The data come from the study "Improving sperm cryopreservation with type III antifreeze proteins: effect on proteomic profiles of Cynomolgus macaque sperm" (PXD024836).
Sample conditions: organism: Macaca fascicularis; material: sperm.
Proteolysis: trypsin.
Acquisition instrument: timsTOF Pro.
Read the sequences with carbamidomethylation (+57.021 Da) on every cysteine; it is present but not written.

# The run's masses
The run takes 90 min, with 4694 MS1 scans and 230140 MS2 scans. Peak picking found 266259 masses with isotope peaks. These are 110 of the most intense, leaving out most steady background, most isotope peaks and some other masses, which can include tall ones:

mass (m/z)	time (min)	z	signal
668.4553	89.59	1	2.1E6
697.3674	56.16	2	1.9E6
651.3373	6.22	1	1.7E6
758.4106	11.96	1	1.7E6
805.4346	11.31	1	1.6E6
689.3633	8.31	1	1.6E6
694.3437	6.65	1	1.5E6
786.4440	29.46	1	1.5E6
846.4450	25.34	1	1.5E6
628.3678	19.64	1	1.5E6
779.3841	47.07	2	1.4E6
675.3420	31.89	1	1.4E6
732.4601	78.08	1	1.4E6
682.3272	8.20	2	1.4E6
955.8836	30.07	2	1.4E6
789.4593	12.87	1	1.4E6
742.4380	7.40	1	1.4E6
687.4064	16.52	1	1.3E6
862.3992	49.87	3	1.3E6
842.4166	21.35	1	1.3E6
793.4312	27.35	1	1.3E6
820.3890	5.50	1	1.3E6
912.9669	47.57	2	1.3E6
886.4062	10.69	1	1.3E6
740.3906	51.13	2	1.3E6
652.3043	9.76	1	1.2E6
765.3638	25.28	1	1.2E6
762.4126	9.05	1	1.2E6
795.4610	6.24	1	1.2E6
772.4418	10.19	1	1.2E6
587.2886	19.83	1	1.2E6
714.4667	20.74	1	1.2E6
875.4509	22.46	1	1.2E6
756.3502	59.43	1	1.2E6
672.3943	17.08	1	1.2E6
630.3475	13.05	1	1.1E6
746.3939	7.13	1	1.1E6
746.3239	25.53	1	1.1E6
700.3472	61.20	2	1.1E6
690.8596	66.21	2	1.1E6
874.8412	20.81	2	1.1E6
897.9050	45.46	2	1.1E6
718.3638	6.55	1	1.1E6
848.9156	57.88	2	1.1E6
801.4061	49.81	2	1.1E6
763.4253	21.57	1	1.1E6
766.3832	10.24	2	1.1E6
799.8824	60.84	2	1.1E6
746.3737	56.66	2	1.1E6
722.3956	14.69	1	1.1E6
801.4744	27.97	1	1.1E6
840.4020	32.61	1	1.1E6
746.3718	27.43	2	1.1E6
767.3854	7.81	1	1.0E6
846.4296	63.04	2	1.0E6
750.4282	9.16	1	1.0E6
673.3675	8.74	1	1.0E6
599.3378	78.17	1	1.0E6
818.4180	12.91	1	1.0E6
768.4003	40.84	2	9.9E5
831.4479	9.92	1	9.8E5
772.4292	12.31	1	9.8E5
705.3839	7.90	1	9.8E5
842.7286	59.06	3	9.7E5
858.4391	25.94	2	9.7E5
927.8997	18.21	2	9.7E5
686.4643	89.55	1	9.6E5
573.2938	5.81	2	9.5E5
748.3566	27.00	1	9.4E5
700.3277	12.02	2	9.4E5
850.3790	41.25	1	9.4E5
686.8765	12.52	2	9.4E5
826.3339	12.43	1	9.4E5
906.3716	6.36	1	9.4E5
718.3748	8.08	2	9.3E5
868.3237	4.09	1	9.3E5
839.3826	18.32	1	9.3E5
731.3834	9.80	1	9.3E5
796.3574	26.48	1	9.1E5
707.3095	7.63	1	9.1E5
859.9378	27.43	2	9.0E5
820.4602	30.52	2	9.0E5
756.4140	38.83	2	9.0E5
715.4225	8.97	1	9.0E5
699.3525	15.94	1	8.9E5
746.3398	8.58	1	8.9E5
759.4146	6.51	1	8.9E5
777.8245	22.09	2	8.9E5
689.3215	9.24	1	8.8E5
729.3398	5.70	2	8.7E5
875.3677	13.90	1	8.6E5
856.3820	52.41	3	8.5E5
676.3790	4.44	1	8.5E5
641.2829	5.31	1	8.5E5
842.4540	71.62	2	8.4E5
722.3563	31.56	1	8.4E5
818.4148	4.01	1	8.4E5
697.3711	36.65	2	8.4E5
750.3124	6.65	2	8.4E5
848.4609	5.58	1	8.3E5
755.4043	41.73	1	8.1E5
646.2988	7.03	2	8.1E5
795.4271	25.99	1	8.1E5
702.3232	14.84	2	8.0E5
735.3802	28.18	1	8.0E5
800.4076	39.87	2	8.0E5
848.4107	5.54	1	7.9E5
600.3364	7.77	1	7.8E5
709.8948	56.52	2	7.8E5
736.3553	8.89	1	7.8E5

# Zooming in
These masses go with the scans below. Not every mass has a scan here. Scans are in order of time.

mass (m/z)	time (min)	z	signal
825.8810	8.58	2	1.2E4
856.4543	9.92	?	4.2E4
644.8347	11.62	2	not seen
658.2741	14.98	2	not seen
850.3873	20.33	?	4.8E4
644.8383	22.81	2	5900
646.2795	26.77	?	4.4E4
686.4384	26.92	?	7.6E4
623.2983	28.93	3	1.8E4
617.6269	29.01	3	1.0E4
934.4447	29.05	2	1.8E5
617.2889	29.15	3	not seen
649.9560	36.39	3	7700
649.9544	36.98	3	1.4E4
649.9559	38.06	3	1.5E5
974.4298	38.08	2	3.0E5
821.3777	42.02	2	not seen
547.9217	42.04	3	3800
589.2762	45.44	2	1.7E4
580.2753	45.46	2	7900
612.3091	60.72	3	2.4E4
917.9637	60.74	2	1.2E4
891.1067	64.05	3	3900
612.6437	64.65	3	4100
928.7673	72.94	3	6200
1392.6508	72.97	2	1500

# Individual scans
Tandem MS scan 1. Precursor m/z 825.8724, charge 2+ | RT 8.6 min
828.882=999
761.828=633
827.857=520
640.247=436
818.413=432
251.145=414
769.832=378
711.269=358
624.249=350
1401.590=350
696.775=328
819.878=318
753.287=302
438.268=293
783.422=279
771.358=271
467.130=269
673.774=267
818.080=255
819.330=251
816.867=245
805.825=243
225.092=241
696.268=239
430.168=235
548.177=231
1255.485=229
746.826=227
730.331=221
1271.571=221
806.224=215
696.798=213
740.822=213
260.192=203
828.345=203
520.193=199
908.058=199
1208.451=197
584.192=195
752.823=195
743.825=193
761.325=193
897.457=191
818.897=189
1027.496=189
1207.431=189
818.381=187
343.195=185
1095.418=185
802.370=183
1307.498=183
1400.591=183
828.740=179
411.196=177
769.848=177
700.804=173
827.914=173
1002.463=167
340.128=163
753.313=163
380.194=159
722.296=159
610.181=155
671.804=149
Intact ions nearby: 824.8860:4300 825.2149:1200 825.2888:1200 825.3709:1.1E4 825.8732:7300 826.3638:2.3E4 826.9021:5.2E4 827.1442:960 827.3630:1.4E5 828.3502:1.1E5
Peak annotations: 260.192 (y2 +LK), 783.422 (y7), 1027.496 (y9 +ED), 1271.571 (y11 +DE), 1400.591 (y12 +E), 700.804 (y12^2), 251.145 (b2 +IH), 380.194 (b3 +E), 624.249 (b5 +DE), 753.313 (b6 +E), 1207.431 (b10), 696.268 (b12^2 +AI), 752.823 (b13^2 +L), 743.825 (b13-18^2), 816.867 (parent-18^2), 696.775 (b12^2 isotope)
Peptide call: IHEDEEDHSDAILK
Reliability: 90%

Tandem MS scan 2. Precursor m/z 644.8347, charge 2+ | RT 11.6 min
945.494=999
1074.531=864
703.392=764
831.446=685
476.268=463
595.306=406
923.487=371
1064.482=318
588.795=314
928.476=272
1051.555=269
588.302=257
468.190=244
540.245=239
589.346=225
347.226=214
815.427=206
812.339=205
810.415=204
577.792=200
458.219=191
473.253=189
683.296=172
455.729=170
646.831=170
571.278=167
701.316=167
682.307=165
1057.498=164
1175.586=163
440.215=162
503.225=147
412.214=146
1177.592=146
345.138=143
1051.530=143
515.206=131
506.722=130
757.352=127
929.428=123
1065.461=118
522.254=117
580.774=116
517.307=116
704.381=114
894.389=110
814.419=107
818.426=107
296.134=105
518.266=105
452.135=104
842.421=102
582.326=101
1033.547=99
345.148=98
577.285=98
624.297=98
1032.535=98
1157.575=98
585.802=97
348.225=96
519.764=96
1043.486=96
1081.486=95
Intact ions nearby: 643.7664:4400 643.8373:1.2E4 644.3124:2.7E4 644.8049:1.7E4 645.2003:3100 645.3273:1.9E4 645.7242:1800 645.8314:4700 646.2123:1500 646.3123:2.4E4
Peak annotations: 347.226 (y3 +TVK), 476.268 (y4 +E), 589.346 (y5 +L), 703.392 (y6 +N), 831.446 (y7 +Q), 945.494 (y8 +N), 473.253 (y8^2), 1074.531 (y9 +E), 1175.586 (y10 +T), 588.302 (y10^2), 458.219 (b4), 1043.486 (b9), 814.419 (y7-17), 928.476 (y8-17), 1057.498 (y9-17), 1157.575 (y10-18), 440.215 (b4-18), 682.307 (b6-18), 683.296 (b6-17), 345.138 (int TEN)
Peptide call: LTENQNLETVK
Reliability: 99%

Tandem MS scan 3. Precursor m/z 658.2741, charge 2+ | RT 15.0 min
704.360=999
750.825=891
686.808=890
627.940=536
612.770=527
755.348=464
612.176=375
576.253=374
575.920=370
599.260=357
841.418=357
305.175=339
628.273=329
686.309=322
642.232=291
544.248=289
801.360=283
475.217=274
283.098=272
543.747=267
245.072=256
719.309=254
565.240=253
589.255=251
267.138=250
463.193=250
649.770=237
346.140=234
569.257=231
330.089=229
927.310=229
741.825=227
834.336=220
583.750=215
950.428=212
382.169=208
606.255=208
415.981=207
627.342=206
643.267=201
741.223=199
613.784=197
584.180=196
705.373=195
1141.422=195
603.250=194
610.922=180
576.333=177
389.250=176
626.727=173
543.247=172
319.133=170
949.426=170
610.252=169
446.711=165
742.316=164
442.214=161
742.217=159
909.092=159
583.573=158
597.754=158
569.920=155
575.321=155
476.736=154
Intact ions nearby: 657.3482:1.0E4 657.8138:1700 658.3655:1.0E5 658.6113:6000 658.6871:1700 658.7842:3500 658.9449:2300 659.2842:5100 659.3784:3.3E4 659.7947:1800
Peak annotations: 389.250 (y3 +ITR), 575.321 (y4 +W), 704.360 (y5 +E), 841.418 (y6 +H), 543.247 (y8^2 +DE), 612.176 (b5), 741.223 (b6 +E), 927.310 (b7 +W), 1141.422 (b9 +IT), 476.736 (y7-18^2), 649.770 (parent-17^2)
Peptide call: DDDEHEWITR
Reliability: 99%

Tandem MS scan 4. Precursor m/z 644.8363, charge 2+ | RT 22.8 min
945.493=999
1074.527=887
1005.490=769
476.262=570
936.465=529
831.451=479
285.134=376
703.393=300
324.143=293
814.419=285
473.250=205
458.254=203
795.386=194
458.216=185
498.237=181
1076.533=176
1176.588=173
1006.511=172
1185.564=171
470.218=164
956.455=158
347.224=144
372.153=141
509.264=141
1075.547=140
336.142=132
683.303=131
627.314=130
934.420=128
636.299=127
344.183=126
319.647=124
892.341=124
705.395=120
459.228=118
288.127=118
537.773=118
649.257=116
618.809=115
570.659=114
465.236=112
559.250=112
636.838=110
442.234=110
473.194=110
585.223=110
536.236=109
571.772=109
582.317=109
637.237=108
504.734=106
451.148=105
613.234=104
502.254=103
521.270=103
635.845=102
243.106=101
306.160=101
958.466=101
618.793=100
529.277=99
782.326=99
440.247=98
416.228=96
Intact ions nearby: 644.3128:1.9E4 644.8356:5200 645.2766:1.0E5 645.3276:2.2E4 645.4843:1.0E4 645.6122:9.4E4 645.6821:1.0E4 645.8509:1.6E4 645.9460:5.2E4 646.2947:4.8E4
Same precursor as scan 2, but 11 min later. Recurring here: scan 2's b4, y3, y4, y6, y7, y8, y8^2 and y9.
Peak annotations: 347.224 (y3 +TVK), 476.262 (y4 +E), 703.393 (y6 +NL), 831.451 (y7 +Q), 416.228 (y7^2), 945.493 (y8 +N), 473.250 (y8^2), 1074.527 (y9 +E), 537.773 (y9^2), 344.183 (b3 +LTE), 458.216 (b4 +N), 458.254 (y4-18), 814.419 (y7-17), 683.303 (b6-17), 795.386 (b7-18), 473.194 (int TENQ)
Peptide call: LTENQNLETVK
Reliability: 99%

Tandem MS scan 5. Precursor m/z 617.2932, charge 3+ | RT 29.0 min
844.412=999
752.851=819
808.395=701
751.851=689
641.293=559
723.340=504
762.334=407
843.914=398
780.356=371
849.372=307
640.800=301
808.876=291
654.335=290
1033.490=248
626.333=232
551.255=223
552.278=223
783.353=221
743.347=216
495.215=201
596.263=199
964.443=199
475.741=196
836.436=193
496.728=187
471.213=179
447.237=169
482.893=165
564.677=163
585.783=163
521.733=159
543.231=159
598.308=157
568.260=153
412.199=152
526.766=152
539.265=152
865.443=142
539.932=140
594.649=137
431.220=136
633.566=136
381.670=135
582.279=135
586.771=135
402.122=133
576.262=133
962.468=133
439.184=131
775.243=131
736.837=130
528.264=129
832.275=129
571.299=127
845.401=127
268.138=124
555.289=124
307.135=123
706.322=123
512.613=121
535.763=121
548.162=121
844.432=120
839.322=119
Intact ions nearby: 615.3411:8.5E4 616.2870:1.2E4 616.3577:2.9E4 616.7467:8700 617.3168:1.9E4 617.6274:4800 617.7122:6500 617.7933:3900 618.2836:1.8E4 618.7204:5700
Peak annotations: 307.135 (y2 +CK), 495.215 (y4 +ST), 596.263 (y5 +T), 762.334 (y7 +PS[-18.0106]), 381.670 (y7^2), 849.372 (y8 +S), 962.468 (y9 +L), 1033.490 (y10 +A), 585.783 (y11^2 +H), 723.340 (y13^2 +FQ), 751.851 (y14^2 +G), 808.395 (y15^2 +L), 539.265 (y15^3), 843.914 (y16^2 +A), 552.278 (b5), 640.800 (y12-18^2), 641.293 (y12-17^2), 743.347 (y14-17^2), 535.763 (b10-18^2)
Peptide call: YALGFQHALSPS[-18.0106]TSTCK
Reliability: 40%
Alternative assignments: YALGFQHALS[-18.0106]PSTSTCK (35%); YALGFQHALSPST[-18.0106]STCK (10%); none of these (15%)
The peaks do not settle the modification site.

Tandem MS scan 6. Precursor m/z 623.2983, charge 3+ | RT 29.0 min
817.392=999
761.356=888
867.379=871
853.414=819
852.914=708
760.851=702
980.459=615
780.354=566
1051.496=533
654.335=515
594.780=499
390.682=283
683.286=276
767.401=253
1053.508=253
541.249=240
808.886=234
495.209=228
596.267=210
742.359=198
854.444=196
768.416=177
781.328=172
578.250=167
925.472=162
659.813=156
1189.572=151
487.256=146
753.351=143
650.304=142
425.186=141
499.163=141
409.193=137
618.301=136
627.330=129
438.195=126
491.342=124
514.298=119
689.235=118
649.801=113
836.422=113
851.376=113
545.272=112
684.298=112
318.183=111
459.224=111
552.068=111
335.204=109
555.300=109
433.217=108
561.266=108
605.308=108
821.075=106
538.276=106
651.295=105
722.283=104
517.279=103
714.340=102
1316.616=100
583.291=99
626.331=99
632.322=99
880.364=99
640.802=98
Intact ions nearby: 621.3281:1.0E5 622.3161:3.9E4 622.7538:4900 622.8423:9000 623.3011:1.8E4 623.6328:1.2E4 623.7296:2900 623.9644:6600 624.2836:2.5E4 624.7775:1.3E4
Peak annotations: 495.209 (y4), 596.267 (y5 +T), 683.286 (y6 +S), 780.354 (y7 +P), 390.682 (y7^2), 867.379 (y8 +S), 980.459 (y9 +L), 1051.496 (y10 +A), 594.780 (y11^2 +H), 1316.616 (y12 +Q), 760.851 (y14^2 +GF), 852.914 (y16^2 +AL), 817.392 (b7), 409.193 (b7^2), 578.250 (y5-18), 425.186 (y8-18^2), 649.801 (y12-18^2), 650.304 (y12-17^2), 808.886 (y15-17^2), 761.356 (y14^2 isotope), 853.414 (y16^2 isotope)
Peptide call: YALGFQHALSPSTSTCK
Reliability: 99%

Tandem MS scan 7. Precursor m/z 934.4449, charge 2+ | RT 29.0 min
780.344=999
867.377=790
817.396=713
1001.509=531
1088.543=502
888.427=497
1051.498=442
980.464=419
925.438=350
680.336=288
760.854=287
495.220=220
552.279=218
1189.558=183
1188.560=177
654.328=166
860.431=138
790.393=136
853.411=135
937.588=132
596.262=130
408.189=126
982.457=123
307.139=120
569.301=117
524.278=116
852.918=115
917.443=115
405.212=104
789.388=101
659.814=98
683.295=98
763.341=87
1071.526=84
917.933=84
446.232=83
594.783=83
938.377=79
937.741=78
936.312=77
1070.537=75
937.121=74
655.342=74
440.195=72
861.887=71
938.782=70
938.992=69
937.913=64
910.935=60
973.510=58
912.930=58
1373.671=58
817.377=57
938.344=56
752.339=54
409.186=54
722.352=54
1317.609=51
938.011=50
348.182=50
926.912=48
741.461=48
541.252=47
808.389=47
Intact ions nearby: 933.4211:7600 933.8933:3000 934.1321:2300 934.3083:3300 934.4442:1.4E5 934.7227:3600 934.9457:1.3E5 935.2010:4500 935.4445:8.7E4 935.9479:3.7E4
The same neutral mass as scan 6, at another charge and at about the same time. The peaks in common include scan 6's y6, y7, y8, y9, y10, y11^2, y14^2 and y16^2.
Peak annotations: 307.139 (y2 +CK), 408.189 (y3 +T), 495.220 (y4 +S), 596.262 (y5 +T), 683.295 (y6 +S), 780.344 (y7 +P), 867.377 (y8 +S), 980.464 (y9 +L), 1051.498 (y10 +A), 1188.560 (y11 +H), 594.783 (y11^2), 760.854 (y14^2 +GFQ), 852.918 (y16^2 +AL), 405.212 (b4), 552.279 (b5 +F), 680.336 (b6 +Q), 817.396 (b7 +H), 888.427 (b8 +A), 1001.509 (b9 +L), 1088.543 (b10 +S), 1373.671 (b13 +PST), 752.339 (y14-17^2), 808.389 (y15-18^2), 1070.537 (b10-18), 1071.526 (b10-17), 722.352 (b14-17^2), 860.431 (a8), 925.438 (parent-18^2), 1189.558 (y11 isotope)
Peptide call: YALGFQHALSPSTSTCK
Reliability: 99%

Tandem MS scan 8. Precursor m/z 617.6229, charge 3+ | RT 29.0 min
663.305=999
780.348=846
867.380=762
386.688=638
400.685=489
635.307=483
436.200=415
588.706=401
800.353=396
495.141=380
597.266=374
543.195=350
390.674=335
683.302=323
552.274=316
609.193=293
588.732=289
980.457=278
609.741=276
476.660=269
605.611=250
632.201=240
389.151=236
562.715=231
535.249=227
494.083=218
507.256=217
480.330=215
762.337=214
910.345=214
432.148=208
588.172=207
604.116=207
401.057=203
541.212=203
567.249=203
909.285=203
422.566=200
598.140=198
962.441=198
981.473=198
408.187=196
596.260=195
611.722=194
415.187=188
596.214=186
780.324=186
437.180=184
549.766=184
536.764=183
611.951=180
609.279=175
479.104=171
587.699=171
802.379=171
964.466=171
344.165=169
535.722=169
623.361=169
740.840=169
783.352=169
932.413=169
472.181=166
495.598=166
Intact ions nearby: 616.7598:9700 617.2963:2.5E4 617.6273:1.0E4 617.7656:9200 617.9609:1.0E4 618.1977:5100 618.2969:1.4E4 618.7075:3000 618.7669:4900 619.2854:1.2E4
Compared with scan 6, the neutral mass is about 17.03 Da lighter. Shared peaks include that scan's y5, y6, y7, y7^2, y8 and y9. Moved by the same mass, divided by the ion's charge: that scan's b7 to 800.353, b7^2 to 400.685.
Peak annotations: 408.187 (y3 +TCK), 596.260 (y5 +TS), 683.302 (y6 +S), 780.348 (y7 +P), 390.674 (y7^2), 867.380 (y8 +S), 980.457 (y9 +L), 552.274 (b5), 663.305 (b6 +Q[-17.0265]), 800.353 (b7 +H), 400.685 (b7^2), 436.200 (b8^2 +A), 762.337 (y7-18), 962.441 (y9-18), 635.307 (a6), 611.951 (parent-17^3)
Peptide call: YALGFQ[-17.0265]HALSPSTSTCK
Reliability: 70%
Alternative assignments: none of these (30%)

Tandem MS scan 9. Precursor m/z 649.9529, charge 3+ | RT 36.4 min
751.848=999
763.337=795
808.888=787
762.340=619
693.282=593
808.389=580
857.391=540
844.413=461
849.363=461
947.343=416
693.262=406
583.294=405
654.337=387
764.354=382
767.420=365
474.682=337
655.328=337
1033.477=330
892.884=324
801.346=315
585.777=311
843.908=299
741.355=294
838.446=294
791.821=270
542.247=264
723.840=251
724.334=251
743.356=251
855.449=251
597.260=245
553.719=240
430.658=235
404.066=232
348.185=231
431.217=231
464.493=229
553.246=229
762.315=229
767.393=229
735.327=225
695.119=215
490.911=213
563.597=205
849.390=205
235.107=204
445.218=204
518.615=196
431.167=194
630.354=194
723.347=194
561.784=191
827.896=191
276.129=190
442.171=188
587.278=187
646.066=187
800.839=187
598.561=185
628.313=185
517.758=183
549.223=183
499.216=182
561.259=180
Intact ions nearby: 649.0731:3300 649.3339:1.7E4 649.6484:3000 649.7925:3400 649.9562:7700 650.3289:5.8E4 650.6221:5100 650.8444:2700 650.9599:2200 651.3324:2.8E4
Peak annotations: 430.658 (y7^2), 947.343 (y8 +S), 800.839 (y14^2), 857.391 (y15^2 +L), 235.107 (b2 +YA), 348.185 (b3 +L), 762.340 (y7-98), 849.390 (y8-98), 1033.477 (y10-98), 585.777 (y11-98^2), 723.347 (y13-98^2), 763.337 (y13-18^2), 751.848 (y14-98^2), 791.821 (y14-18^2), 808.389 (y15-98^2), 843.908 (y16-98^2), 762.315 (b14-17^2), 892.884 (b16-17^2), 801.346 (y14^2 isotope), 808.888 (y15-98^2 isotope), 844.413 (y16-98^2 isotope)
Peptide call: YALGFQHALSPS[+79.9663]TSTCK
Reliability: 35%
Alternative assignments: YALGFQHALSPSTS[+79.9663]TCK (25%); YALGFQHALSPST[+79.9663]STCK (15%); YALGFQHALSPSTST[+79.9663]CK (5%); none of these (20%)
The peaks do not settle the modification site.

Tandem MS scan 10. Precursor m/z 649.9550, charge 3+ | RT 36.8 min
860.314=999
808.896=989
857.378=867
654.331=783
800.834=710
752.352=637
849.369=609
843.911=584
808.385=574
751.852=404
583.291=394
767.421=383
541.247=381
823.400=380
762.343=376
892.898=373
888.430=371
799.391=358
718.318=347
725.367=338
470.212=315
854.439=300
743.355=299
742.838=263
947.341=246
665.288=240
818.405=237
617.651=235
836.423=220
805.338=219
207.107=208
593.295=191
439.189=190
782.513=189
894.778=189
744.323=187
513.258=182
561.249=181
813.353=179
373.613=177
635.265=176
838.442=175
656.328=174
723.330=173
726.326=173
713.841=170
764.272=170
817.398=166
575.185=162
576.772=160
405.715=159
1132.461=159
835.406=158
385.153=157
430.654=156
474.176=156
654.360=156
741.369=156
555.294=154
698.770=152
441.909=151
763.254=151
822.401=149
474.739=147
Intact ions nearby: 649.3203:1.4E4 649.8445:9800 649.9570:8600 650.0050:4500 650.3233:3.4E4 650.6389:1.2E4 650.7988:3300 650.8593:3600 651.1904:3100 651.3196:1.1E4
Against scan 7, the neutral mass is about 79.97 Da heavier. Recurring here: that scan's b7 and b8. Shifted by that mass, divided by the ion's charge: that scan's y4 to 575.185, y6 to 763.254, y7 to 860.314, y8 to 947.341, y14^2 to 800.834.
Peak annotations: 575.185 (y4), 763.254 (y6 +ST), 860.314 (y7 +P), 947.341 (y8 +S), 474.176 (y8^2), 800.834 (y14^2), 857.378 (y15^2 +L), 892.898 (y16^2 +A), 817.398 (b7), 888.430 (b8 +A), 593.295 (b11^2 +LSP), 665.288 (y6-98), 762.343 (y7-98), 849.369 (y8-98), 751.852 (y14-98^2), 808.385 (y15-98^2), 843.911 (y16-98^2), 799.391 (b7-18), 470.212 (int GFQH), 752.352 (y14-98^2 isotope)
Peptide call: YALGFQHALSPSTS[+79.9663]TCK
Reliability: 75%
Alternative assignments: YALGFQHALSPSTST[+79.9663]CK (20%)
The peaks do not settle the modification site.

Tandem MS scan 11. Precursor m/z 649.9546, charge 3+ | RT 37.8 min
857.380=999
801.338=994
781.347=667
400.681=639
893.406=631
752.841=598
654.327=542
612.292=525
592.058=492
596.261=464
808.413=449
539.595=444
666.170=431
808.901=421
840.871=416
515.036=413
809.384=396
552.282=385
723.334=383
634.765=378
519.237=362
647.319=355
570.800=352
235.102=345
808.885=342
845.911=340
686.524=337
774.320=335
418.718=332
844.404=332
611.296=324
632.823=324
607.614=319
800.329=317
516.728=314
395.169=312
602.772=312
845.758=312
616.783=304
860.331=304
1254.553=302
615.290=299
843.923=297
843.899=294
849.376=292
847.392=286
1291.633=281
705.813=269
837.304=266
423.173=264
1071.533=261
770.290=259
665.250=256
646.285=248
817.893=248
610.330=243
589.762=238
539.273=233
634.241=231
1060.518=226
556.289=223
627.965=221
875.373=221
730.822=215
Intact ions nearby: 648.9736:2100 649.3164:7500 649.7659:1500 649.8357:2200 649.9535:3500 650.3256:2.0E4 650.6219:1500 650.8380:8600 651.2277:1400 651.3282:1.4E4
Against scan 7, this peptide measures about 79.97 Da heavier. Shared peaks include that scan's b5 and y5. Moved by the same mass, divided by the ion's charge: scan 7's y11^2 to 634.765.
Peak annotations: 596.261 (y5), 634.765 (y11^2), 857.380 (y15^2), 552.282 (b5), 849.376 (y8-98), 723.334 (y13-98^2), 808.413 (y15-98^2), 843.923 (y16-98^2)
Peptide call: YALGFQHALS[+79.9663]PSTSTCK
Reliability: 70%
Alternative assignments: YALGFQHALSPS[+79.9663]TSTCK (15%); none of these (15%)
The peaks do not settle the modification site.

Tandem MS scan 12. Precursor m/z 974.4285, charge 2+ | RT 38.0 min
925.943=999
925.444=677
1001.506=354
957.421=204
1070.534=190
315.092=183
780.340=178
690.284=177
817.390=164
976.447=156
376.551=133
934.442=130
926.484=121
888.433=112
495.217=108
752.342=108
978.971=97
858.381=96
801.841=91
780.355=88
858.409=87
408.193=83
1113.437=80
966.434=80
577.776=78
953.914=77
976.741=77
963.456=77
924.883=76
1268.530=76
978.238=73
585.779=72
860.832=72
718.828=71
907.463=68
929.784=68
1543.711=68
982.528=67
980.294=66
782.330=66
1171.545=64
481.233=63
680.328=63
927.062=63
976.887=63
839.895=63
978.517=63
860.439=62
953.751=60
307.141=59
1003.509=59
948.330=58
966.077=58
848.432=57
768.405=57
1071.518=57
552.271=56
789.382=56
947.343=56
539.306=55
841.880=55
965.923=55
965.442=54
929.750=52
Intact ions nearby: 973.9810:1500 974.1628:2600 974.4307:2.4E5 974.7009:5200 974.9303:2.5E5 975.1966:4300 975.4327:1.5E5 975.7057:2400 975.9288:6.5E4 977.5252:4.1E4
Compared with scan 7, this peptide measures about 79.97 Da heavier. Recurring here: that scan's b6, b7, b8, b9, y2, y3, y4 and y7. Moved by the same mass: that scan's y8 to 947.343, y11 to 1268.530.
Peak annotations: 307.141 (y2 +CK), 408.193 (y3 +T), 495.217 (y4 +S), 780.355 (y7 +PST), 947.343 (y8 +S[+79.9663]), 1268.530 (y11 +HAL), 552.271 (b5), 680.328 (b6 +Q), 817.390 (b7 +H), 888.433 (b8 +A), 1001.506 (b9 +L), 1113.437 (y10-18), 585.779 (y11-98^2), 690.284 (y12-17^2), 1070.534 (b10-98), 718.828 (b13-17^2), 1543.711 (b15-98), 925.444 (parent-98^2), 965.442 (parent-18^2), 965.923 (parent-17^2), 925.943 (parent-98^2 isotope)
Peptide call: YALGFQHALS[+79.9663]PSTSTCK
Reliability: 80%
Alternative assignments: YALGFQHALSPS[+79.9663]TSTCK (10%)
The peaks do not settle the modification site.

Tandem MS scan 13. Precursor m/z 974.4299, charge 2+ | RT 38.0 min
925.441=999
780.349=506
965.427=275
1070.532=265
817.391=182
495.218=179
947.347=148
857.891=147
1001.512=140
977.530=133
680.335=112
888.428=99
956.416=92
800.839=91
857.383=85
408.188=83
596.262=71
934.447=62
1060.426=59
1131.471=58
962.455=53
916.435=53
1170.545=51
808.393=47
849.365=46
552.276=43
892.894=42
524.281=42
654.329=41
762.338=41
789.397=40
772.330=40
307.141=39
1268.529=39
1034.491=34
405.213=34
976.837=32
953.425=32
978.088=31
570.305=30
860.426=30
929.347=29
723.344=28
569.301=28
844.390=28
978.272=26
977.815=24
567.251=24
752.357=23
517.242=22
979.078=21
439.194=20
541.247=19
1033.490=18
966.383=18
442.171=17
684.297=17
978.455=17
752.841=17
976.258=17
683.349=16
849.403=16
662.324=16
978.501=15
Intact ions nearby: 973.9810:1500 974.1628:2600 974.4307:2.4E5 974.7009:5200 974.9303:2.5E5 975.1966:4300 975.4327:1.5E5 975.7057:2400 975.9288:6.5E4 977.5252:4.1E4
Compared with scan 7, the neutral mass is about 79.97 Da heavier. The peaks in common include scan 7's b7, b8, b9, y2, y3, y4, y5 and y7. Shifted by that mass, divided by the ion's charge: that scan's y8 to 947.347, y9 to 1060.426, y10 to 1131.471, y11 to 1268.529, y14^2 to 800.839.
Peak annotations: 307.141 (y2 +CK), 408.188 (y3 +T), 495.218 (y4 +S), 596.262 (y5 +T), 780.349 (y7 +PS), 947.347 (y8 +S[+79.9663]), 1060.426 (y9 +L), 1131.471 (y10 +A), 1268.529 (y11 +H), 772.330 (y13^2 +FQ), 800.839 (y14^2 +G), 857.383 (y15^2 +L), 892.894 (y16^2 +A), 405.213 (b4), 552.276 (b5 +F), 680.335 (b6 +Q), 817.391 (b7 +H), 888.428 (b8 +A), 1001.512 (b9 +L), 762.338 (y7-18), 849.365 (y8-98), 929.347 (y8-18), 962.455 (y9-98), 1033.490 (y10-98), 517.242 (y10-98^2), 1170.545 (y11-98), 723.344 (y13-98^2), 808.393 (y15-98^2), 662.324 (b6-18), 1070.532 (b10-98), 524.281 (a5), 789.397 (a7), 925.441 (parent-98^2), 965.427 (parent-18^2), 857.891 (y15^2 isotope)
Peptide call: YALGFQHALS[+79.9663]PSTSTCK
Reliability: 99%

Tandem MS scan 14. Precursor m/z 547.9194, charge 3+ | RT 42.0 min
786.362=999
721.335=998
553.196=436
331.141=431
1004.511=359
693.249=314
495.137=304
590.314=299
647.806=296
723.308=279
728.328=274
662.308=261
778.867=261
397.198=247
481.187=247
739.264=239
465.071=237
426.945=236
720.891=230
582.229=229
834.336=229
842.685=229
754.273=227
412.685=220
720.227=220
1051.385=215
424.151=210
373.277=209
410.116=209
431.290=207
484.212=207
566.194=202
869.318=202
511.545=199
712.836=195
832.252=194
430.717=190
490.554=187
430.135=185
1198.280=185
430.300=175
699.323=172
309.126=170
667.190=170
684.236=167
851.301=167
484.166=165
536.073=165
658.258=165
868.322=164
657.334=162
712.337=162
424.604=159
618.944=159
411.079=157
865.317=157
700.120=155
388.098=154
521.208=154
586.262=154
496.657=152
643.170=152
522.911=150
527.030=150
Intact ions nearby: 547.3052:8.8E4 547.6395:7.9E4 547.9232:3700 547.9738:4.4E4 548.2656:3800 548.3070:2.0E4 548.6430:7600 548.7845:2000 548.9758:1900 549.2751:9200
Peak annotations: 373.277 (y3 +ILK), 430.300 (y4 +G), 1004.511 (y8), 721.335 (y12^2), 712.337 (y12-18^2), 712.836 (y12-17^2), 484.166 (b5-17)
Peptide call: AEEGNHDWICGILK
Reliability: 90%

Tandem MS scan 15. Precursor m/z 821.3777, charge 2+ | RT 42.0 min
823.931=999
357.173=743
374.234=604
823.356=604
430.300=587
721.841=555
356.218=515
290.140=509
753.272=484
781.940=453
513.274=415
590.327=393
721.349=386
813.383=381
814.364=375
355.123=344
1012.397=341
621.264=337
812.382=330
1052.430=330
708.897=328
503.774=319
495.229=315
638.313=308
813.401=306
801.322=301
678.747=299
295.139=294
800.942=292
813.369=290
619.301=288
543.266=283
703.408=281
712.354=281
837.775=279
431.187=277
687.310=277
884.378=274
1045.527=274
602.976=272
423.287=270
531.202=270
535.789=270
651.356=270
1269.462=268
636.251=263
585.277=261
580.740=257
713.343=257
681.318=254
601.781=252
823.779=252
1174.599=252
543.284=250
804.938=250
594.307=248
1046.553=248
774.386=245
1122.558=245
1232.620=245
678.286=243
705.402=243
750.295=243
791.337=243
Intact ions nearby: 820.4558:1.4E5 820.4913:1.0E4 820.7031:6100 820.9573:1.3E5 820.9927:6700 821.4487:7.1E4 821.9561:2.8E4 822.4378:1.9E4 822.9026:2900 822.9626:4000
Peak annotations: 430.300 (y4), 590.327 (y5 +C), 703.408 (y6 +I), 721.349 (y12^2), 753.272 (b7), 1052.430 (b9 +WI), 1269.462 (b11 +CG), 619.301 (y10-18^2), 812.382 (parent-18^2)
Peptide call: AEEGNHDWICGILK
Reliability: 90%

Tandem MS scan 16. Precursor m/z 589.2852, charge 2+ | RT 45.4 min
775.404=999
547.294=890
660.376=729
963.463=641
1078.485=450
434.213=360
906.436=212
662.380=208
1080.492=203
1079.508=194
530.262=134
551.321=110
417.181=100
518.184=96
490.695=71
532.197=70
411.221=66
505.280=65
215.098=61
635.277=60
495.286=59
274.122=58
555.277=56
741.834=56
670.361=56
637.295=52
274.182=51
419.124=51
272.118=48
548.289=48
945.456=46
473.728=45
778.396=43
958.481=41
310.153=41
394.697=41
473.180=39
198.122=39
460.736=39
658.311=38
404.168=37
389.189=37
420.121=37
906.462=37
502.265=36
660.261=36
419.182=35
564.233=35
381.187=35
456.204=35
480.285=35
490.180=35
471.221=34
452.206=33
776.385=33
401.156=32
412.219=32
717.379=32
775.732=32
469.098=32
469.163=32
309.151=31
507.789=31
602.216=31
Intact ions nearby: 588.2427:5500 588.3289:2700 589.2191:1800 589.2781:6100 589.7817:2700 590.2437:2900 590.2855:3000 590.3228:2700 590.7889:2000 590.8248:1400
Peak annotations: 274.182 (y2 +VR), 434.213 (y3 +C), 547.294 (y4 +L), 660.376 (y5 +I), 775.404 (y6 +D), 906.436 (y7 +M), 963.463 (y8 +G), 1078.485 (y9 +D), 215.098 (b2 +VD), 272.118 (b3 +G), 518.184 (b5 +MD), 417.181 (y3-17), 945.456 (y8-18)
Peptide call: VDGMDILCVR
Reliability: 99%

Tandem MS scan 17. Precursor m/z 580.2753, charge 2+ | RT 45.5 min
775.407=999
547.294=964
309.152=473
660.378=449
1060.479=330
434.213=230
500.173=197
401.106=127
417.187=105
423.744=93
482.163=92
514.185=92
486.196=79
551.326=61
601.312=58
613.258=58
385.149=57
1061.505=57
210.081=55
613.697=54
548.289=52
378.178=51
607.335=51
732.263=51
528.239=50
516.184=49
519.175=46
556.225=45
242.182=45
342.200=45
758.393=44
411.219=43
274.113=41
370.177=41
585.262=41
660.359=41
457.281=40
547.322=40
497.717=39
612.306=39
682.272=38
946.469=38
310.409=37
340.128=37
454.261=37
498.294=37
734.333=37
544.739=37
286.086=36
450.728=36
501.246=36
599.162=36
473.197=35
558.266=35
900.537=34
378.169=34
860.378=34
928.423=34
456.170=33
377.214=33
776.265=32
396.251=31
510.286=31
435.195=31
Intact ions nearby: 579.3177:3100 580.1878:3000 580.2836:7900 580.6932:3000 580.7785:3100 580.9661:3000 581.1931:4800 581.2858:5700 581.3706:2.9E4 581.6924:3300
Compared with scan 16, this peptide measures about 18.02 Da lighter. Shared peaks include scan 16's y3, y4, y5 and y6. Shifted by that mass: that scan's b5 to 500.173, y9 to 1060.479.
Peak annotations: 434.213 (y3 +CVR), 547.294 (y4 +L), 660.378 (y5 +I), 775.407 (y6 +D), 1060.479 (y9 +D[-18.0106]GM), 385.149 (b4), 500.173 (b5 +D), 613.258 (b6 +I), 417.187 (y3-17), 482.163 (b5-18), 585.262 (a6), 342.200 (int DIL), 401.106 (int D[-18.0106]GMD)
Peptide call: VD[-18.0106]GMDILCVR
Reliability: 70%
Alternative assignments: none of these (30%)

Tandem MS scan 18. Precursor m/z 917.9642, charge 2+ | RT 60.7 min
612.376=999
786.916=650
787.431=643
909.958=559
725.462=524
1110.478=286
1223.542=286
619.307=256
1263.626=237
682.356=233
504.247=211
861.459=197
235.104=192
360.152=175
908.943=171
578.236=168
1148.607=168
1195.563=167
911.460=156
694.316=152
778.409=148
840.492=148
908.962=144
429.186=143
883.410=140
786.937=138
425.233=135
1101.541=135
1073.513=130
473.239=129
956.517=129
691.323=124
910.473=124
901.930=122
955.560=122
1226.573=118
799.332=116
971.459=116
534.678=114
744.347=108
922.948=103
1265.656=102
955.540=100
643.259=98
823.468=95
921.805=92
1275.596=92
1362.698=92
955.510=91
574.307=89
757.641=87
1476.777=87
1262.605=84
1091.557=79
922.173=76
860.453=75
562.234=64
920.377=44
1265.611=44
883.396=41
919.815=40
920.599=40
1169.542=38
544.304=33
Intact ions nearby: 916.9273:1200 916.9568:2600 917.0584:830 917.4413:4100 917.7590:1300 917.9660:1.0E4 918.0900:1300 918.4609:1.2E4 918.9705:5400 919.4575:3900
Peak annotations: 612.376 (y5), 725.462 (y6 +L), 840.492 (y7 +D), 1148.607 (y10 +GHN), 1263.626 (y11 +D), 1362.698 (y12 +V), 786.916 (y14^2 +PL), 860.453 (y15^2 +F), 360.152 (b3 +DFP), 473.239 (b4 +L), 744.347 (b7 +VDG), 1110.478 (b10 +HND), 1223.542 (b11 +L), 823.468 (y7-17), 778.409 (y14-17^2), 235.104 (a2), 1195.563 (a11), 908.962 (parent-18^2), 425.233 (int PLVD)
Peptide call: DFPLVDGHNDLPQVLR
Reliability: 99%

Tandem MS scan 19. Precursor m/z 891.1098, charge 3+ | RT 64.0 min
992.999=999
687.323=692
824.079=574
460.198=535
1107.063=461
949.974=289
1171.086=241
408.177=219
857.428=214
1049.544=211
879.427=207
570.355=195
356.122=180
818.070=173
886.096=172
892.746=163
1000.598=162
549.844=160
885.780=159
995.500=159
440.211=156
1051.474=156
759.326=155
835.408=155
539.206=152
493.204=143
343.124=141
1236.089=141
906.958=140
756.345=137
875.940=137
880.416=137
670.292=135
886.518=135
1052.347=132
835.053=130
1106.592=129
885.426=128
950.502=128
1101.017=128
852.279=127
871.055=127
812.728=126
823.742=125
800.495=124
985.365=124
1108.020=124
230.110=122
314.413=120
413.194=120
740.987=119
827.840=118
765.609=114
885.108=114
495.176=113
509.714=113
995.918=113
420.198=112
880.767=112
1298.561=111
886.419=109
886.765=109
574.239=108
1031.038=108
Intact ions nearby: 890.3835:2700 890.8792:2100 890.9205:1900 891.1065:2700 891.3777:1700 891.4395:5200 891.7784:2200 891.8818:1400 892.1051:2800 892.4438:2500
Peak annotations: 570.355 (y5), 886.518 (y8 +STK), 549.844 (y10^2 +VL), 875.940 (y15^2), 992.999 (y17^2 +SF), 1049.544 (y18^2 +I), 1171.086 (y20^2 +EN), 823.742 (y21^3 +Q), 460.198 (b4), 574.239 (b5 +N), 687.323 (b6 +I), 1051.474 (b18^2), 670.292 (b6-17), 756.345 (b7-18), 885.108 (parent-18^3), 885.426 (parent-17^3)
Peptide call: TTQENISFENMYDVLSTKPVLNK
Reliability: 90%

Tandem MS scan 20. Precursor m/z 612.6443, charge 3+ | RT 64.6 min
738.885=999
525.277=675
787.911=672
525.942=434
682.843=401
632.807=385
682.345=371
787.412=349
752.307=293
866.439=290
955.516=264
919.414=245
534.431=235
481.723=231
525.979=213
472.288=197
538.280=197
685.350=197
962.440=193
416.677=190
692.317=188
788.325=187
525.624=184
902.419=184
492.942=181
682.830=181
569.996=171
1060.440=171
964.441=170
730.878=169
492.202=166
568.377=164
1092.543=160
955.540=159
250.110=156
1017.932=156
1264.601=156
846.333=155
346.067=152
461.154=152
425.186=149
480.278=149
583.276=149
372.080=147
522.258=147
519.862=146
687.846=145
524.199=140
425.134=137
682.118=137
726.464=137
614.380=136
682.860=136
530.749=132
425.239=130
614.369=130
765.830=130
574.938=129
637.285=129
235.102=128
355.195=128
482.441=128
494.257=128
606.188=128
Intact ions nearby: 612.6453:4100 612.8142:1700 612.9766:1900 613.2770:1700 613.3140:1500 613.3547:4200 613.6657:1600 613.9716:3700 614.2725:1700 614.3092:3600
Peak annotations: 955.516 (y8), 632.807 (y11^2 +DGH), 682.345 (y12^2 +V), 738.885 (y13^2 +L), 787.412 (y14^2 +P), 525.277 (y14^3), 538.280 (y9-17^2), 235.102 (a2), 682.843 (y12^2 isotope)
Peptide call: DFPLVDGHN[+0.9840]DLPQVLR
Reliability: 55%
Alternative assignments: DFPLVDGHNDLPQ[+0.9840]VLR (25%); none of these (20%)
The peaks do not settle the modification site.

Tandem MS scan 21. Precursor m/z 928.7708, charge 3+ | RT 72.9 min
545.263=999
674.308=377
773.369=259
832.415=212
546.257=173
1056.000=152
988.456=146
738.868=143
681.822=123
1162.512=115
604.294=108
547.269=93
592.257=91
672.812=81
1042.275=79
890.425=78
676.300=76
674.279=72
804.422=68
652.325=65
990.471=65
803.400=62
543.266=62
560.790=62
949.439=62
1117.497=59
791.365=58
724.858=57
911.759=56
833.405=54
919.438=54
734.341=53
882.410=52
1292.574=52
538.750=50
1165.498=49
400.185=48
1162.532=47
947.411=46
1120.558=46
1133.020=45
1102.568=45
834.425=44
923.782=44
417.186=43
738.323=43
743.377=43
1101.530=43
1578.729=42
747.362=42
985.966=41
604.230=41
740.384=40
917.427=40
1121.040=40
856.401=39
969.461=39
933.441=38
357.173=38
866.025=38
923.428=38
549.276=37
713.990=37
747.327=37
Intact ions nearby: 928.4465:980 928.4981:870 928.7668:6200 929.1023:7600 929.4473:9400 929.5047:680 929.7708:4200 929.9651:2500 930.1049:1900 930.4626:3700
Peak annotations: 545.263 (y5), 674.308 (y6 +E), 773.369 (y7 +V), 988.456 (y9 +SQ), 1162.532 (y11 +SS), 1578.729 (y15), 933.441 (y18^2 +SLS), 832.415 (b7), 919.438 (b8 +S), 1101.530 (b10-18), 804.422 (a7), 357.173 (int QVE)
Peptide call: QNYVDLVSSLSSSLESSSQVEPGTDR
Reliability: 90%

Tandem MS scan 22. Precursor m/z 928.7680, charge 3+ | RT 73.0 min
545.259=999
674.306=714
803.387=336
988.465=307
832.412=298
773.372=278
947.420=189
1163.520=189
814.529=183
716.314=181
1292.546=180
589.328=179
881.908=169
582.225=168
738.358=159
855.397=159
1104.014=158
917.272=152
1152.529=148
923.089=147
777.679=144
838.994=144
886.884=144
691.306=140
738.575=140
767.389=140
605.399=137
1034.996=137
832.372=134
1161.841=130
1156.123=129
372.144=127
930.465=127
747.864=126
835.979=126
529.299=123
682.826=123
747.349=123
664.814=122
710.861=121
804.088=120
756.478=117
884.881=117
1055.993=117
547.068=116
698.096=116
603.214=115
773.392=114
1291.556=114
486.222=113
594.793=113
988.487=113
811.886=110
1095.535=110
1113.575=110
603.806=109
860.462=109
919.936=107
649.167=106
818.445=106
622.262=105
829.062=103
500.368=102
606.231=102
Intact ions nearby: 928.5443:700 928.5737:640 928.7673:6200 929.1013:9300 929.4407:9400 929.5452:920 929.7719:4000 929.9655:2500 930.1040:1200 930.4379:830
Same precursor as scan 21 and at about the same time. The peaks in common include that scan's b7, y5, y6, y7 and y9.
Peak annotations: 545.259 (y5), 674.306 (y6 +E), 773.372 (y7 +V), 988.465 (y9 +SQ), 1291.556 (y12 +ESS), 832.412 (b7), 486.222 (y9-17^2), 716.314 (b6-17), 923.089 (parent-17^3)
Peptide call: QNYVDLVSSLSSSLESSSQVEPGTDR
Reliability: 60%
Alternative assignments: none of these (40%)

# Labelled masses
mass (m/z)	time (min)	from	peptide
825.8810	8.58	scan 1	IHEDEEDHSDAILK
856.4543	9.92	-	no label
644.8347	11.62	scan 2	LTENQNLETVK
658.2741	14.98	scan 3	DDDEHEWITR
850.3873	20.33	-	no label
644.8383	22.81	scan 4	LTENQNLETVK
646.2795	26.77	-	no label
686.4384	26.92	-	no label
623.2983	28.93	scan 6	YALGFQHALSPSTSTCK
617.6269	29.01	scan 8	YALGFQ[-17.0265]HALSPSTSTCK (uncertain)
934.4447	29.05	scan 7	YALGFQHALSPSTSTCK
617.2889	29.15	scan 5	YALGFQHALSPS[-18.0106]TSTCK (site uncertain)
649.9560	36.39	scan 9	YALGFQHALSPS[+79.9663]TSTCK (site uncertain)
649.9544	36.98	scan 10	YALGFQHALSPSTS[+79.9663]TCK (site uncertain)
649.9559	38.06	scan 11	YALGFQHALS[+79.9663]PSTSTCK (site uncertain)
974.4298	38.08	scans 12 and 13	YALGFQHALS[+79.9663]PSTSTCK
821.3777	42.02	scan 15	AEEGNHDWICGILK
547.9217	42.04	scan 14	AEEGNHDWICGILK
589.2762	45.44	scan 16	VDGMDILCVR
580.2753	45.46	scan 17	VD[-18.0106]GMDILCVR (uncertain)
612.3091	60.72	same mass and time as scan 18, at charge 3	DFPLVDGHNDLPQVLR
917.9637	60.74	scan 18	DFPLVDGHNDLPQVLR
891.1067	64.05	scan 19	TTQENISFENMYDVLSTKPVLNK
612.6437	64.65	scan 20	DFPLVDGHN[+0.9840]DLPQVLR (uncertain)
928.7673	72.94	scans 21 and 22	QNYVDLVSSLSSSLESSSQVEPGTDR
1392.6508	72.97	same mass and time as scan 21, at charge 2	QNYVDLVSSLSSSLESSSQVEPGTDR